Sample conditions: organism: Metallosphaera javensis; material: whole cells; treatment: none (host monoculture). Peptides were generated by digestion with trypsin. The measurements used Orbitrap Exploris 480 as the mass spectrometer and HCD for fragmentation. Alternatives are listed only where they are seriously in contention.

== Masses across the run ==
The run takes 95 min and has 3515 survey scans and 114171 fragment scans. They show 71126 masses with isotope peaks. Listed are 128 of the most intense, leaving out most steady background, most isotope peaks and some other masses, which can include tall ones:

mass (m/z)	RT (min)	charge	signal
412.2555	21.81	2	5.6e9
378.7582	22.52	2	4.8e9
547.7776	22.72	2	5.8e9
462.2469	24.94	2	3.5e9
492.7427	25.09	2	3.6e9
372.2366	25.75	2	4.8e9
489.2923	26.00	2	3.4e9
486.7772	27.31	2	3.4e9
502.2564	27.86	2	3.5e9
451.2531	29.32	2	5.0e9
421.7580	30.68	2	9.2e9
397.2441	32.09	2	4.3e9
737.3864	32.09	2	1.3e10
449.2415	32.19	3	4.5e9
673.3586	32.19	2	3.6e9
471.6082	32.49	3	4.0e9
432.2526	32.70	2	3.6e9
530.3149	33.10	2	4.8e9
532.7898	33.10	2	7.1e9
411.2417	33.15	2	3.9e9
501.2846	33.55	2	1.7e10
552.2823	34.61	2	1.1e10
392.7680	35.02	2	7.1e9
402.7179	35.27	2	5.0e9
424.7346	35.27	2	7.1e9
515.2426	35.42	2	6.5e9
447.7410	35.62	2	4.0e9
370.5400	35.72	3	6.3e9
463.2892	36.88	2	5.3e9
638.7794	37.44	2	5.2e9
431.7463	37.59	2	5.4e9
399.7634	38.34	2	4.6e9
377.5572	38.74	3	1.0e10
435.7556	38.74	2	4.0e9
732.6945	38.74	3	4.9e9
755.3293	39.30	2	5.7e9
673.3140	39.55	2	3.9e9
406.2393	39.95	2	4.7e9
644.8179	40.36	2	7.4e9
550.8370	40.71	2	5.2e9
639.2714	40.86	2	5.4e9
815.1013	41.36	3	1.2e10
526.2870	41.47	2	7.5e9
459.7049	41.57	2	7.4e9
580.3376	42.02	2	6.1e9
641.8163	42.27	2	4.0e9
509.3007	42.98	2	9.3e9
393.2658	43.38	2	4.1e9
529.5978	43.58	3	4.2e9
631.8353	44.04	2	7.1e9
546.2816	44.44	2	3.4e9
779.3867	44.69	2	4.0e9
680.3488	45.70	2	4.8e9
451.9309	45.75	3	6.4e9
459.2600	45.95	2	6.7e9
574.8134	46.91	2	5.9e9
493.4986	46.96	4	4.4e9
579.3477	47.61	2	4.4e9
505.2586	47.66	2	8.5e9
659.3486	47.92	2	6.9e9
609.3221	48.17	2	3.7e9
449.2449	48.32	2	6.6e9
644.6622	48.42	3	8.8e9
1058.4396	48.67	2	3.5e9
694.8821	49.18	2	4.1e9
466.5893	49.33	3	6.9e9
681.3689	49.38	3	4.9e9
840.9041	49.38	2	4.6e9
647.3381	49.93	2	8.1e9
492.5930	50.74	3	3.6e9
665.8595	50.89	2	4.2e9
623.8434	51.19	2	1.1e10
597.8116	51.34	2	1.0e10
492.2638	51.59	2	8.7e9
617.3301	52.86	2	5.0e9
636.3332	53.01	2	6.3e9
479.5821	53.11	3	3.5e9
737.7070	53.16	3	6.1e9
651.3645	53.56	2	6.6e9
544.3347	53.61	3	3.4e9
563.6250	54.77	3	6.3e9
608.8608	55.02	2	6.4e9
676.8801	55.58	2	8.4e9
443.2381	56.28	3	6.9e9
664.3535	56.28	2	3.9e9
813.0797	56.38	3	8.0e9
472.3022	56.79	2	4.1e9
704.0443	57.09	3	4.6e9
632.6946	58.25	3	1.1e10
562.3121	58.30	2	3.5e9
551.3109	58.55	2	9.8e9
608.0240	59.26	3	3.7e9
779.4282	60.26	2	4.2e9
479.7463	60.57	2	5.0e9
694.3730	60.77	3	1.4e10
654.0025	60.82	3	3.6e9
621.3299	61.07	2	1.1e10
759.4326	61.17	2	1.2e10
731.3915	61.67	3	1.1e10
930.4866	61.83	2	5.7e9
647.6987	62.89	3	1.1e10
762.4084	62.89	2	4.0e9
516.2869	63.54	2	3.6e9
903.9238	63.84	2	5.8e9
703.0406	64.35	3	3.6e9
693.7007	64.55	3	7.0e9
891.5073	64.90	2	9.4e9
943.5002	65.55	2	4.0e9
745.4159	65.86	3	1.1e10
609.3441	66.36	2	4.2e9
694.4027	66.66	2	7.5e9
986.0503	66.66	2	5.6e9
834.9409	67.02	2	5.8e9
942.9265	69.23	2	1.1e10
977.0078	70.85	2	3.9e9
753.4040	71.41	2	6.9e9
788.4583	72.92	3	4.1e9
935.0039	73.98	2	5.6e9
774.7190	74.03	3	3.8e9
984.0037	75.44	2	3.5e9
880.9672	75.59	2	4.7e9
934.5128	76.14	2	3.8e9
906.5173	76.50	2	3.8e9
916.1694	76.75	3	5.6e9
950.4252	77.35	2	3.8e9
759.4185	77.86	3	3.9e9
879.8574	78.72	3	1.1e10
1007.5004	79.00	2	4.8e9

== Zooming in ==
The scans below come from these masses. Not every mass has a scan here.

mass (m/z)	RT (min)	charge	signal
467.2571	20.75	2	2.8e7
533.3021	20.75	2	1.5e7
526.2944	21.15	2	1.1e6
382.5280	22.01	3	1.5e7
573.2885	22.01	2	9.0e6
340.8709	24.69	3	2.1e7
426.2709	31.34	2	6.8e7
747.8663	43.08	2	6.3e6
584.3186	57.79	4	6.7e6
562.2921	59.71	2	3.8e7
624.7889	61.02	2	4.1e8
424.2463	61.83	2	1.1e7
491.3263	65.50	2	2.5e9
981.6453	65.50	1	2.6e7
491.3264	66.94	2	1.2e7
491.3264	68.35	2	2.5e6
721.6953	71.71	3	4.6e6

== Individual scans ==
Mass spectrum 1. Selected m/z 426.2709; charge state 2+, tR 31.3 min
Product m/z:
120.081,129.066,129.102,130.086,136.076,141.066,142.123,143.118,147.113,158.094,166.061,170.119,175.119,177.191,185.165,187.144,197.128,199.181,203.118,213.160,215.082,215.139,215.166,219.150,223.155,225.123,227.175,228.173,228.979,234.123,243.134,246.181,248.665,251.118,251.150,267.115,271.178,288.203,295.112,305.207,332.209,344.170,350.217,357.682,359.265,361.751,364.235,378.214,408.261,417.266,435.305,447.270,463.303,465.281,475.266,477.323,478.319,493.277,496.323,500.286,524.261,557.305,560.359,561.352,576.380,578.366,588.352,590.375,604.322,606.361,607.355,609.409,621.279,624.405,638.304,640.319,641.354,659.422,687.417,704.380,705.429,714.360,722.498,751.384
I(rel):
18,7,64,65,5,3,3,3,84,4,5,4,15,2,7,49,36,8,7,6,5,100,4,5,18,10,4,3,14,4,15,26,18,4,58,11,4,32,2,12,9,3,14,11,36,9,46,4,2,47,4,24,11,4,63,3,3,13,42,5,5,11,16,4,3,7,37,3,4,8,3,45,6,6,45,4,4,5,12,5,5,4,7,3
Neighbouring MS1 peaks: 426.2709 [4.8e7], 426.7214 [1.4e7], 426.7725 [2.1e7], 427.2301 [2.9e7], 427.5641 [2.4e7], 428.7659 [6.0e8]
Peak labels:
129.102: y1-H2O
130.086: y1-NH3
147.113: y1
185.165: int LV-CO
199.181: int LL-CO
213.160: int LV
215.139: a2
223.155: int LH-CO
225.123: b2-H2O
227.175: int LL
228.173: y2-H2O
243.134: b2
246.181: y2
248.665: y4^2
251.150: int LH
305.207: y5^2
350.217: int HLV
359.265: y3
361.751: y6^2
364.235: int LLH
417.266: p-H2O^2
463.303: int LHLV
465.281: a4
475.266: b4-H2O
493.277: b4
496.323: y4
578.366: a5
588.352: b5-H2O
606.361: b5
609.409: y5
687.417: b6-H2O
705.429: b6
722.498: y6
Proposed peptide: ELLHLVK
Confidence in the match: confident

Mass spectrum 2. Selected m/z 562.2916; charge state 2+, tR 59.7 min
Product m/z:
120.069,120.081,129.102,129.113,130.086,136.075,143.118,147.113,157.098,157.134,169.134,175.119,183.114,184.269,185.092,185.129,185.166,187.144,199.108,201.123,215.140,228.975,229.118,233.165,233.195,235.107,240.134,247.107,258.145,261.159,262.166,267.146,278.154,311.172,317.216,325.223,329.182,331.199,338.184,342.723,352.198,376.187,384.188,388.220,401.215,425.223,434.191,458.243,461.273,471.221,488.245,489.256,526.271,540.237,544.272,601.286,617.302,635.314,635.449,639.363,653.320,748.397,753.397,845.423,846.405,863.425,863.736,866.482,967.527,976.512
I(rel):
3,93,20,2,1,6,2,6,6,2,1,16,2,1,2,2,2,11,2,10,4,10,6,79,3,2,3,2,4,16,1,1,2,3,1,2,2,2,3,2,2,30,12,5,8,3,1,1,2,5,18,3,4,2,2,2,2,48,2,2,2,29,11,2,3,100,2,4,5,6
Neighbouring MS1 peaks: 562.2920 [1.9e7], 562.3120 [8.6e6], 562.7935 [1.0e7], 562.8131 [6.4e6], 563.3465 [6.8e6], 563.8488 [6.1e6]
Peak labels:
120.081: imm F
129.113: imm R
157.098: int SP-CO
175.119: y1
185.092: int SP
201.123: int ID-CO
229.118: int ID
233.165: a2
235.107: int FS
261.159: b2
376.187: b3
384.188: y3-NH3
401.215: y3
471.221: y4-NH3
488.245: y4
617.302: y5-H2O
635.314: y5
748.397: y6
846.405: y7-NH3
863.425: y7
976.512: y8
Proposed peptide: FIDIFSPER
Confidence in the match: confident

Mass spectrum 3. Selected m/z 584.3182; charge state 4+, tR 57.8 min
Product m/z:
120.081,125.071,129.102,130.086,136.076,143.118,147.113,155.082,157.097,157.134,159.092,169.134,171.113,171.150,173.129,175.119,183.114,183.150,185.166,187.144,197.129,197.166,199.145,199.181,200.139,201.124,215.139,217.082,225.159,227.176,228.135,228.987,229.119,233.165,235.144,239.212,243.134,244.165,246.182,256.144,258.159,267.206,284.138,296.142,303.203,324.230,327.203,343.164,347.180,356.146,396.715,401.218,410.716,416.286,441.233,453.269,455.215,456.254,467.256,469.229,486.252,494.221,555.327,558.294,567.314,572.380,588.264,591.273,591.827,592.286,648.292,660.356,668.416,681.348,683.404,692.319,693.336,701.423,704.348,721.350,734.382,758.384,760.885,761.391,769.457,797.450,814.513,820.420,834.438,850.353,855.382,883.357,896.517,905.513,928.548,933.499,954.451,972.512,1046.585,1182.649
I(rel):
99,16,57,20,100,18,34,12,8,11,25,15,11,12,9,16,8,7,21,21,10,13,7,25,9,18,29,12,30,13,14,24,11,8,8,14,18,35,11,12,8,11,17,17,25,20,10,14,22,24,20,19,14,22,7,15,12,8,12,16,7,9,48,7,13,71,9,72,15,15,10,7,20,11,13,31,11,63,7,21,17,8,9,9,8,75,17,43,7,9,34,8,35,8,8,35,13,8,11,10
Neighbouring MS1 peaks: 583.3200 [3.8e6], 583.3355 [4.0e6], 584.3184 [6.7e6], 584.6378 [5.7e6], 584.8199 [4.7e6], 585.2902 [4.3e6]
Peak labels:
129.102: b2^2
130.086: y1-NH3
136.076: imm Y
147.113: y1
246.182: y2
303.203: y3
327.203: int GVLG
410.716: b7^2
416.286: y4
467.256: b8^2
558.294: b5
572.380: y6
660.356: b12^2
683.404: y7-H2O
701.423: y7
721.350: b6
760.885: b14^2
761.391: b14^2 M+1
814.513: y8
820.420: b7
905.513: a8
928.548: y9
933.499: b8
1046.585: b9
Proposed peptide: KKGDEYVIITDGSNLEGVLGVK
Confidence in the match: confident

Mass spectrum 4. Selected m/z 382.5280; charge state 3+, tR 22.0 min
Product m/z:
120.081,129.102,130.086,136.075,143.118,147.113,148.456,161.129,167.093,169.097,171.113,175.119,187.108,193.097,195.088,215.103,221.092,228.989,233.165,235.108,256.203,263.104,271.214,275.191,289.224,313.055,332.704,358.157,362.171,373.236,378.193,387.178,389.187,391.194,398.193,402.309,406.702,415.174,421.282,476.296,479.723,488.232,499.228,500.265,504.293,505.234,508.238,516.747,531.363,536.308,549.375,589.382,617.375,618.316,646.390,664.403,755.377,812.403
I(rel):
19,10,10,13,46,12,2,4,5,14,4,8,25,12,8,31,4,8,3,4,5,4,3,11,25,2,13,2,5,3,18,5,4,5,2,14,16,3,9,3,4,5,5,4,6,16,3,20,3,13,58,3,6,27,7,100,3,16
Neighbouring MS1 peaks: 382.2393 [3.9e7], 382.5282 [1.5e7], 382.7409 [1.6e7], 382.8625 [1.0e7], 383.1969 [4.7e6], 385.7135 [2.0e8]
Peak labels:
136.075: imm Y
143.118: a2
171.113: b2
175.119: y1
378.193: b7^2
391.194: b4
398.193: y7-NH3^2
406.702: y7^2
479.723: y8-NH3^2
488.232: y8^2
505.234: y4
508.238: y9-NH3^2
516.747: y9^2
618.316: y5
755.377: b7
812.403: y7
Proposed peptide: LGYGHLNSER
Confidence in the match: confident

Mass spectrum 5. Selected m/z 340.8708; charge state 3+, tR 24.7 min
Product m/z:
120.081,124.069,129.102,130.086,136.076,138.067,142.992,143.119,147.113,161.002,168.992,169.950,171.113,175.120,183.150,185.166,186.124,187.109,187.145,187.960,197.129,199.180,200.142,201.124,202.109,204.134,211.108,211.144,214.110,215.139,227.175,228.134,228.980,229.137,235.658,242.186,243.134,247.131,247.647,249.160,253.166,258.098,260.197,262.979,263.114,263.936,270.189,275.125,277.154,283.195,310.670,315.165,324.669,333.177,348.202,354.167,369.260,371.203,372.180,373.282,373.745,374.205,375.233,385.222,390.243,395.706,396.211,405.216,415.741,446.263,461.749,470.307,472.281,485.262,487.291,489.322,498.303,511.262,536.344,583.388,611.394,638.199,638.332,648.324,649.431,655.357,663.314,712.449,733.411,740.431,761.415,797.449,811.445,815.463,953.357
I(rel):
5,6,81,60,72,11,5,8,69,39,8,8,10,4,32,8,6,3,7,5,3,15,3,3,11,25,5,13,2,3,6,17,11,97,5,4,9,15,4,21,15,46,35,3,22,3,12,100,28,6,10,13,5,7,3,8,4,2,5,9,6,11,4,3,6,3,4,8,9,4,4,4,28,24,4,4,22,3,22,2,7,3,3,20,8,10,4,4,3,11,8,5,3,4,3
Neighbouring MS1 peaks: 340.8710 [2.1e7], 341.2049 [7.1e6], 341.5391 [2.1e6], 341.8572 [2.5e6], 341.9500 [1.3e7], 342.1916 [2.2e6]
Peak labels:
129.102: y1-H2O
130.086: y1-NH3
136.076: imm Y
138.067: b2^2
147.113: y1
187.145: y3^2
242.186: y2-H2O
243.134: b4^2
247.131: a2
260.197: y2
275.125: b2
324.669: b5^2
348.202: int HPL
354.167: b3-H2O
372.180: b3
373.282: y3
373.745: y6^2
390.243: int LYL
485.262: b4
487.291: int PLYL
536.344: y4
648.324: b5
649.431: y5
733.411: a6
761.415: b6
Proposed peptide: HHPLYLIK
Confidence in the match: confident
Probable second peptide in the scan: VLGVGNISHK, charge 3, m/z 341.87; its peaks: y3 371.203, y6 655.357, b8 740.431, y8 811.445

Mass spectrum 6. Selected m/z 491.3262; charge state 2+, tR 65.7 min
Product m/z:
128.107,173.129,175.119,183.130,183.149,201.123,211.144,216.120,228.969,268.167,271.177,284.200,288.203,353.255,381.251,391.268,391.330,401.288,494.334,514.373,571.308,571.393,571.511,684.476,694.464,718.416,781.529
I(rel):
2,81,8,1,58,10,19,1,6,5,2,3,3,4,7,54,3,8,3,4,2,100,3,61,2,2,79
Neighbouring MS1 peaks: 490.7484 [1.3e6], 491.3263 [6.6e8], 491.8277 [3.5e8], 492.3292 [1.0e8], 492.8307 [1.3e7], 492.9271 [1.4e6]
Peak labels:
173.129: a2
175.119: y1
183.149: int IP-CO
201.123: b2
211.144: int IP
268.167: int PLG
271.177: y2-NH3
288.203: y2
381.251: int IPLG
391.268: y7^2
401.288: y3
494.334: int PLGLL
514.373: y4
571.393: y5
684.476: y6
781.529: y7
Proposed peptide: SIPLGLLLR
Confidence in the match: confident

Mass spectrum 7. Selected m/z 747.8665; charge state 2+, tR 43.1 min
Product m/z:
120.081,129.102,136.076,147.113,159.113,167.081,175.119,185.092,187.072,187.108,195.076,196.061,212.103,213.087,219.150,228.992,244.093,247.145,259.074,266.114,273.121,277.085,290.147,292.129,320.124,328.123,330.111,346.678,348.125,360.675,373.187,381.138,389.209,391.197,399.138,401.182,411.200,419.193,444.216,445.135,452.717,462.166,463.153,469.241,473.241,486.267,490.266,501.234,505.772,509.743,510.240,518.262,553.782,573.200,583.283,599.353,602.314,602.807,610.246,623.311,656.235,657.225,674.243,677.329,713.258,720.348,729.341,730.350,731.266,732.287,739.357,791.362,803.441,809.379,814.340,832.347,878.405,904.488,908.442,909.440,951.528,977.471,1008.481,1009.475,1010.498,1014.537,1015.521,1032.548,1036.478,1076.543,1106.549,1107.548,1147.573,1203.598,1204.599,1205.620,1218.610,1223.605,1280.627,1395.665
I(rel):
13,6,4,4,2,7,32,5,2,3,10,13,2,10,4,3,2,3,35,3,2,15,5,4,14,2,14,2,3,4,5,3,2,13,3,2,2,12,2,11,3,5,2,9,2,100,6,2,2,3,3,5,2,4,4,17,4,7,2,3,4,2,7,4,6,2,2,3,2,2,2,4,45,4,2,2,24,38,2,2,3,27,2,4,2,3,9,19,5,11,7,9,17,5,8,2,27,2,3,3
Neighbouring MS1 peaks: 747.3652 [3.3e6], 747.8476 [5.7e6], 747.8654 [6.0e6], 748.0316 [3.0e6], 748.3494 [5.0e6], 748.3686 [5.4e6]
Peak labels:
120.081: imm F
129.102: y1-H2O
147.113: y1
187.108: a2
391.197: a4
401.182: b4-H2O
419.193: b4
490.266: a5
501.234: b5-NH3
518.262: b5
677.329: y5
739.357: p-NH3^2
791.362: y6
878.405: y7
977.471: y8
1076.543: y9
1223.605: y10
1280.627: y11
1395.665: y12
Proposed peptide: VN[Deamidated]GFVVSNC[Carbamidomethyl]EQLK
Confidence in the match: confident

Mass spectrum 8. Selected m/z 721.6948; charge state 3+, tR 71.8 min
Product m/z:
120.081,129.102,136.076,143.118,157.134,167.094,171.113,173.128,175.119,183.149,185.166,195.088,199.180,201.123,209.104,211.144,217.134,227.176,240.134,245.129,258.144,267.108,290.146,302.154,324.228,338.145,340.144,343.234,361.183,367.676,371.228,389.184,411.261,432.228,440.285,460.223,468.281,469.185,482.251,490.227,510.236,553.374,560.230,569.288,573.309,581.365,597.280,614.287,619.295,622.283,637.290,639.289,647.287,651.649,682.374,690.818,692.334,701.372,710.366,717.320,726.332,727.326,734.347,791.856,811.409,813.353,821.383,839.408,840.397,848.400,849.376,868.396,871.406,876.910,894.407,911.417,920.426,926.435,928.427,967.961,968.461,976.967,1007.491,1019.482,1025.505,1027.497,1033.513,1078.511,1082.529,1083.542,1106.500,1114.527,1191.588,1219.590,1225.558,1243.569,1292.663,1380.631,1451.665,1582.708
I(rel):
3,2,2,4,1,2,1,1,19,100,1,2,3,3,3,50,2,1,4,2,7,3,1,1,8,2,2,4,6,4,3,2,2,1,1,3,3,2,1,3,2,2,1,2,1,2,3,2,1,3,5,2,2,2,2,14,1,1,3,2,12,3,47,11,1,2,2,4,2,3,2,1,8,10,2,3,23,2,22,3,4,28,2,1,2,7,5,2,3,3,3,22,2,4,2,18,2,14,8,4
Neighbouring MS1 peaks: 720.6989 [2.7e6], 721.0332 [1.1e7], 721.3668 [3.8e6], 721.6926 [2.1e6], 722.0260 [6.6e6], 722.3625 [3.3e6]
Peak labels:
120.081: imm F
143.118: int GI-CO
167.094: int GH-CO
171.113: int GI
173.128: int LS-CO
175.119: y1
183.149: a2
195.088: int GH
199.180: int IL-CO
201.123: int LS
209.104: int AH
211.144: b2
217.134: int PF-CO
227.176: int IL
240.134: int LSG-H2O
245.129: int PF
258.144: int LSG
267.108: int HE
290.146: y2
302.154: int GIM
324.228: b3
338.145: int AHE
340.144: int MAH
361.183: y3
367.676: y6^2
371.228: int ILSG
389.184: int SGIM
411.261: b4
440.285: a5
468.281: b5
469.185: int MAHE
490.227: y4
553.374: a6
581.365: b6
622.283: y11^2
637.290: y5
651.649: y18^3
690.818: y12^2
717.320: y6-NH3
726.332: y13^2
734.347: y6
791.856: y14^2
848.400: y15^2
868.396: y16-NH3^2
871.406: y7
876.910: y16^2
920.426: y17^2
928.427: y8
967.961: y18-H2O^2
968.461: y18-NH3^2
976.967: y18^2
1027.497: y9
1033.513: y19^2
1114.527: y10
1225.558: y11-H2O
1243.569: y11
1292.663: b13
1380.631: y12
1451.665: y13
1582.708: y14
Proposed peptide: PILSGIMAHESVGHPFEADR
Confidence in the match: confident

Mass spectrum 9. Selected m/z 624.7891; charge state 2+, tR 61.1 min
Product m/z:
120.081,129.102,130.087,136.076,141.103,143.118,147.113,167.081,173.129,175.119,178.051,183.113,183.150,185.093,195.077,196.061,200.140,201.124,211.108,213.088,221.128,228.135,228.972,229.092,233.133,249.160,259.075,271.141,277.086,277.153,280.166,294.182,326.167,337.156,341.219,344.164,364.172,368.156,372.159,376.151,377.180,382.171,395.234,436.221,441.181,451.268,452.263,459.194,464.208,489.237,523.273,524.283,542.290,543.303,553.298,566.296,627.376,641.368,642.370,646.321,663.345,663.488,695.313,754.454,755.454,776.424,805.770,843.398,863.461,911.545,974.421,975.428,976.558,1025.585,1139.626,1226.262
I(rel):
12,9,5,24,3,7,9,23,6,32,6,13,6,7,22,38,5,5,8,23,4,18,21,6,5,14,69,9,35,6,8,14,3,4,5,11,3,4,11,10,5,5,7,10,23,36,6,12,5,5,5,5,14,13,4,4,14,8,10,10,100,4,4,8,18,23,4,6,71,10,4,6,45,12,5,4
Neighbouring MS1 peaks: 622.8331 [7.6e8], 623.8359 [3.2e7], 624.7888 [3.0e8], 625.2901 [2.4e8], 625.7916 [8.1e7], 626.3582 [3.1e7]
Peak labels: -
Proposed peptide: unassigned

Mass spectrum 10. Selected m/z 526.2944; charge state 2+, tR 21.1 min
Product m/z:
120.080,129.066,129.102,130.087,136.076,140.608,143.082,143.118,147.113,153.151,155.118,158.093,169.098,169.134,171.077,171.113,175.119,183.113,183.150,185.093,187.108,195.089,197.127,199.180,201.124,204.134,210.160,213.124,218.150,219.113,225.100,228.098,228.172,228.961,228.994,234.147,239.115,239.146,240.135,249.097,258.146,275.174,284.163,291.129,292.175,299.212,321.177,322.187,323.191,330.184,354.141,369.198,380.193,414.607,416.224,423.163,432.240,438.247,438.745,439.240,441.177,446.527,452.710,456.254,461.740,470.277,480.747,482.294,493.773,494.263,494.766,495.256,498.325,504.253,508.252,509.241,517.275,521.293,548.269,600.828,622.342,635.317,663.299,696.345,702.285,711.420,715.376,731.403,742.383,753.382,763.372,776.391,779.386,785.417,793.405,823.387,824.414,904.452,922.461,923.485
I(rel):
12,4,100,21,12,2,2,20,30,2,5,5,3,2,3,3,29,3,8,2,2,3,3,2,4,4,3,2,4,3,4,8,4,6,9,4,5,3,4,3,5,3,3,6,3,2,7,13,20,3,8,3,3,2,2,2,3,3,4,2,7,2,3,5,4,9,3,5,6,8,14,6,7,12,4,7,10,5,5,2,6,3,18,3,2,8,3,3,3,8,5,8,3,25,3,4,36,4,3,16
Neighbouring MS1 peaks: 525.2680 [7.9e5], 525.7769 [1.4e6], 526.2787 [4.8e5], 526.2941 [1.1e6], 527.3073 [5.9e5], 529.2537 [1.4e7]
Peak labels:
129.102: y1-H2O
130.087: y1-NH3
147.113: y1
210.160: b2-H2O
228.172: b2
234.147: y2
299.212: b3
321.177: y3
521.293: y5
622.342: y6
731.403: b7
753.382: y7
824.414: y8
923.485: y9
Proposed peptide: KVAMTSLSSK
Confidence in the match: confident

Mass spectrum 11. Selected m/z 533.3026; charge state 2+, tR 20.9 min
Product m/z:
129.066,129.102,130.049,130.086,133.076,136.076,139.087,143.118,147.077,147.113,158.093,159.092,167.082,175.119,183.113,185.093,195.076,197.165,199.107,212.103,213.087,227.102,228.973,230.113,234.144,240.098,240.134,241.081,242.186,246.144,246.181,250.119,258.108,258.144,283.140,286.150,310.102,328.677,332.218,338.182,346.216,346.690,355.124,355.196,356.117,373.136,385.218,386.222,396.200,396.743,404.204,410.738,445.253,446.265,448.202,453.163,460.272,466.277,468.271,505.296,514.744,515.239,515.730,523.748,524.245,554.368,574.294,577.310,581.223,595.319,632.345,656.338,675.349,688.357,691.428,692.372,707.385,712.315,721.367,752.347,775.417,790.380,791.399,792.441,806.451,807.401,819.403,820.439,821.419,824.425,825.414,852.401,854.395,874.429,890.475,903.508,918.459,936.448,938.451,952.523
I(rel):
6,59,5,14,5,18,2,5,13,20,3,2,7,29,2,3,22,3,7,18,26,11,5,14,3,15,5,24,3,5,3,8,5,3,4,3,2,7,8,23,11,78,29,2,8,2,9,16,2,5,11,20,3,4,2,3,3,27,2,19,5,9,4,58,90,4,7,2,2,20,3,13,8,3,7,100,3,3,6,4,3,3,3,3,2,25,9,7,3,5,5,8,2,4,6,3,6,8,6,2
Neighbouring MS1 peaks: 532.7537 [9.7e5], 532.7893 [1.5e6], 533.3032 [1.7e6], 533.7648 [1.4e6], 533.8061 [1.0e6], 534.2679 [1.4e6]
Peak labels: -
Proposed peptide: no reliable match

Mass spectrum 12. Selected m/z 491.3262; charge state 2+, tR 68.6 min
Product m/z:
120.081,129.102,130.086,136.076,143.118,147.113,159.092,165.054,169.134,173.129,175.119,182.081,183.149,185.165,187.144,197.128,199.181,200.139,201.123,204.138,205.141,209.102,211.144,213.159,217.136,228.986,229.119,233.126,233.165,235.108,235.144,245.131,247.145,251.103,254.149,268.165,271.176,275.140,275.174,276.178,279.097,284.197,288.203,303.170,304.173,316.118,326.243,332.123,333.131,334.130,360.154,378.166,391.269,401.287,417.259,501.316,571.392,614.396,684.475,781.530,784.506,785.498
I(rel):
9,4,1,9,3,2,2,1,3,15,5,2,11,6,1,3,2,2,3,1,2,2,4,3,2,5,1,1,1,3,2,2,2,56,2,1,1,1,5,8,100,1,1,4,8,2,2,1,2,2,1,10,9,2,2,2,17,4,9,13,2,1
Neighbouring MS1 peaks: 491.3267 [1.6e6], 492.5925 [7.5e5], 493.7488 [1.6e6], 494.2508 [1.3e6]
Same precursor as scan 6, but 3 min later. Shared peaks include that scan's b2, y1, y2, y3, y5, y6, y7 and y7^2.
Peak labels:
173.129: a2
175.119: y1
201.123: b2
271.176: y2-NH3
288.203: y2
391.269: y7^2
401.287: y3
571.392: y5
684.475: y6
781.530: y7
Proposed peptide: SIPLGLLLR
Confidence in the match: fairly confident

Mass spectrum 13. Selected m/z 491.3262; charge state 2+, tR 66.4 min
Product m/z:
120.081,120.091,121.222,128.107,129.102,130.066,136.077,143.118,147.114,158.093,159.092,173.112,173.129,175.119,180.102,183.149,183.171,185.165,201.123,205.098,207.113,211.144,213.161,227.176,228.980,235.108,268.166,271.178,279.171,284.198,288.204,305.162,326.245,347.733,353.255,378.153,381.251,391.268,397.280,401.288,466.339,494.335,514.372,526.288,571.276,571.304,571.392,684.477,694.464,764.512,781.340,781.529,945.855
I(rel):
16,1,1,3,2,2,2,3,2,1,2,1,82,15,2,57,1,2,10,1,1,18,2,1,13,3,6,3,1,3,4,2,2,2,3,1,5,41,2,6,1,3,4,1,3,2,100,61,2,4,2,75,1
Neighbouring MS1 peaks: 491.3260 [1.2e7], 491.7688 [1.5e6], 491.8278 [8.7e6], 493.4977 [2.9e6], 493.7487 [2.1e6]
Same precursor as scan 6. Recurring here: that scan's y1, y2, y3, y4, y5, y6, y7 and y7^2.
Peak labels:
158.093: y1-NH3
173.129: a2
175.119: y1
183.149: int IP-CO
201.123: b2
211.144: int IP
227.176: int LL
268.166: int PLG
271.178: y2-NH3
284.198: int LGL
288.204: y2
381.251: int IPLG
391.268: y7^2
397.280: int LGLL
401.288: y3
494.335: int PLGLL
514.372: y4
571.392: y5
684.477: y6
781.529: y7
Proposed peptide: SIPLGLLLR
Confidence in the match: confident

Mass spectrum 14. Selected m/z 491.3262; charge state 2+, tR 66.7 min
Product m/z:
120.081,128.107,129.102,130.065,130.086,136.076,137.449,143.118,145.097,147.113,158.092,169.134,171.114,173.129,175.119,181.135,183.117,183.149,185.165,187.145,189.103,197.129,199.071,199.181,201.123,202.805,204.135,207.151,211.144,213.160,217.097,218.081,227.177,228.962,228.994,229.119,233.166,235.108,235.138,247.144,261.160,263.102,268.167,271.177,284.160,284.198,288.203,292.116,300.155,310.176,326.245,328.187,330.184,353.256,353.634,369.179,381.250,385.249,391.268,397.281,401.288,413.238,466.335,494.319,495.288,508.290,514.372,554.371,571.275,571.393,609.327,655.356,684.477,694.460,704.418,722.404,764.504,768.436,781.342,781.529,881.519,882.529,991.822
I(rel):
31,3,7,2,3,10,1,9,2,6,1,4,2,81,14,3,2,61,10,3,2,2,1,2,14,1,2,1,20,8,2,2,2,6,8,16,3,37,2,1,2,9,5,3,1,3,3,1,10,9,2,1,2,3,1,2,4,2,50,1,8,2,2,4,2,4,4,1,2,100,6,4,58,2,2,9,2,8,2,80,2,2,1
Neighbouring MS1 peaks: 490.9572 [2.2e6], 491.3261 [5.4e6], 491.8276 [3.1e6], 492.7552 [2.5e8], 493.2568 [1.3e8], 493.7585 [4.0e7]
The same precursor as scan 6. Shared peaks include that scan's y1, y2, y3, y4, y5, y6, y7 and y7^2.
Peak labels:
143.118: int LG-CO
158.092: y1-NH3
171.114: int LG
173.129: a2
175.119: y1
183.149: int IP-CO
199.181: int LL-CO
201.123: b2
211.144: int IP
227.177: int LL
268.167: int PLG
271.177: y2-NH3
284.198: int LGL
288.203: y2
381.250: int IPLG
391.268: y7^2
397.281: int LGLL
401.288: y3
514.372: y4
554.371: y5-NH3
571.393: y5
684.477: y6
764.504: y7-NH3
781.529: y7
Proposed peptide: SIPLGLLLR
Confidence in the match: confident

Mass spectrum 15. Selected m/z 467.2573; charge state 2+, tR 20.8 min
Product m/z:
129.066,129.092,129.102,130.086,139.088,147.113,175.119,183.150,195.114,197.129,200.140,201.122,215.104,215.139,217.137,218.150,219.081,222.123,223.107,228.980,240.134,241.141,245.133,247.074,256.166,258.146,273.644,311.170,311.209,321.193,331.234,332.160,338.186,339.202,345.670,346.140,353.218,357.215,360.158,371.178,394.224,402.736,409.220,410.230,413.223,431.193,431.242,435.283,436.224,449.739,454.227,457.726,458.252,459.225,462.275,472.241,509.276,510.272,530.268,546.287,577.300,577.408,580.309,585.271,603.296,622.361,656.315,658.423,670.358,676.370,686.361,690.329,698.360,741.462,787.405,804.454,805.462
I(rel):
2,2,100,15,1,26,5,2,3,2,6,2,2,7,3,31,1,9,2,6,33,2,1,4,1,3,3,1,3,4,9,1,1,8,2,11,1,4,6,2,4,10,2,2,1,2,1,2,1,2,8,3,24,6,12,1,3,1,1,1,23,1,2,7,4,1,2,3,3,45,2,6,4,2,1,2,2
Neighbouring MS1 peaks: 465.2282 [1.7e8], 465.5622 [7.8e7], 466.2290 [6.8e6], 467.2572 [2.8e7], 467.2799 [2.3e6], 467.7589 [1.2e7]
Peak labels:
129.102: y1-H2O
130.086: y1-NH3
147.113: y1
200.140: y2-H2O
201.122: y2-NH3
215.104: int VD
217.137: int MI-CO
218.150: y2
219.081: int DM-CO
240.134: b2-H2O
245.133: int MI
247.074: int DM
258.146: b2
331.234: y3
339.202: b3-H2O
357.215: b3
360.158: int DMI
394.224: y7-NH3^2
402.736: y7^2
431.193: int DMIA
454.227: b4-H2O
458.252: p-H2O^2
459.225: int VDMI
462.275: y4
472.241: b4
577.300: y5
585.271: b5-H2O
676.370: y6
698.360: b6-H2O
787.405: b7
Proposed peptide: EKVDMIAK
Confidence in the match: confident

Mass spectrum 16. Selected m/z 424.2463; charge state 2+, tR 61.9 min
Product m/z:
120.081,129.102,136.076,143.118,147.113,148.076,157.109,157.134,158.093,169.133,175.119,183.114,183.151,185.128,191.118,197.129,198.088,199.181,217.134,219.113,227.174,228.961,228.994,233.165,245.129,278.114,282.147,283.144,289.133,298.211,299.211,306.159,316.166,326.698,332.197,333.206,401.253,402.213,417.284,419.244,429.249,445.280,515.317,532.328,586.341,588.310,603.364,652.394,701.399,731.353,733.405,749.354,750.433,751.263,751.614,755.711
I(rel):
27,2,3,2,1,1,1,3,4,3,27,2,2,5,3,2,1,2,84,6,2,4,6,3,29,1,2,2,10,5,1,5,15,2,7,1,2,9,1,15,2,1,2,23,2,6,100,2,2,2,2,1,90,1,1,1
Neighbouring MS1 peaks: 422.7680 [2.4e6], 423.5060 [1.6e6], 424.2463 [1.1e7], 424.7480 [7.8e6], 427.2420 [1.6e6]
Peak labels:
120.081: imm F
157.109: y1-H2O
157.134: int AI-CO
158.093: y1-NH3
175.119: y1
185.128: int AI
191.118: int FA-CO
199.181: int IL-CO
217.134: a2
219.113: int FA
227.174: int IL
245.129: b2
289.133: y2-NH3
298.211: int AIL
306.159: y2
316.166: b3
332.197: int FAI
401.253: a4
402.213: y3-NH3
419.244: y3
429.249: b4
445.280: int FAIL
532.328: y4
586.341: y5-NH3
603.364: y5
733.405: y6-NH3
750.433: y6
Proposed peptide: PFAILMR
Confidence in the match: confident

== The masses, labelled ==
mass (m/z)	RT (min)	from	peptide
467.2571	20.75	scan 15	EKVDMIAK
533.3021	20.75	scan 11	unknown
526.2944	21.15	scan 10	KVAMTSLSSK
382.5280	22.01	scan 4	LGYGHLNSER
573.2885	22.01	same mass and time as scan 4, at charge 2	LGYGHLNSER
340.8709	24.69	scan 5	HHPLYLIK
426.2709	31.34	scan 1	ELLHLVK
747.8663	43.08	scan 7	VN[Deamidated]GFVVSNC[Carbamidomethyl]EQLK
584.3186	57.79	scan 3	KKGDEYVIITDGSNLEGVLGVK
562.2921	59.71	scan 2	FIDIFSPER
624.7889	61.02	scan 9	unknown
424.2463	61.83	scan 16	PFAILMR
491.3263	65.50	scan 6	SIPLGLLLR
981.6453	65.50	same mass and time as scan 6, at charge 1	SIPLGLLLR
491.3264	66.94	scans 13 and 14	SIPLGLLLR
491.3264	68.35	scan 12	SIPLGLLLR
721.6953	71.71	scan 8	PILSGIMAHESVGHPFEADR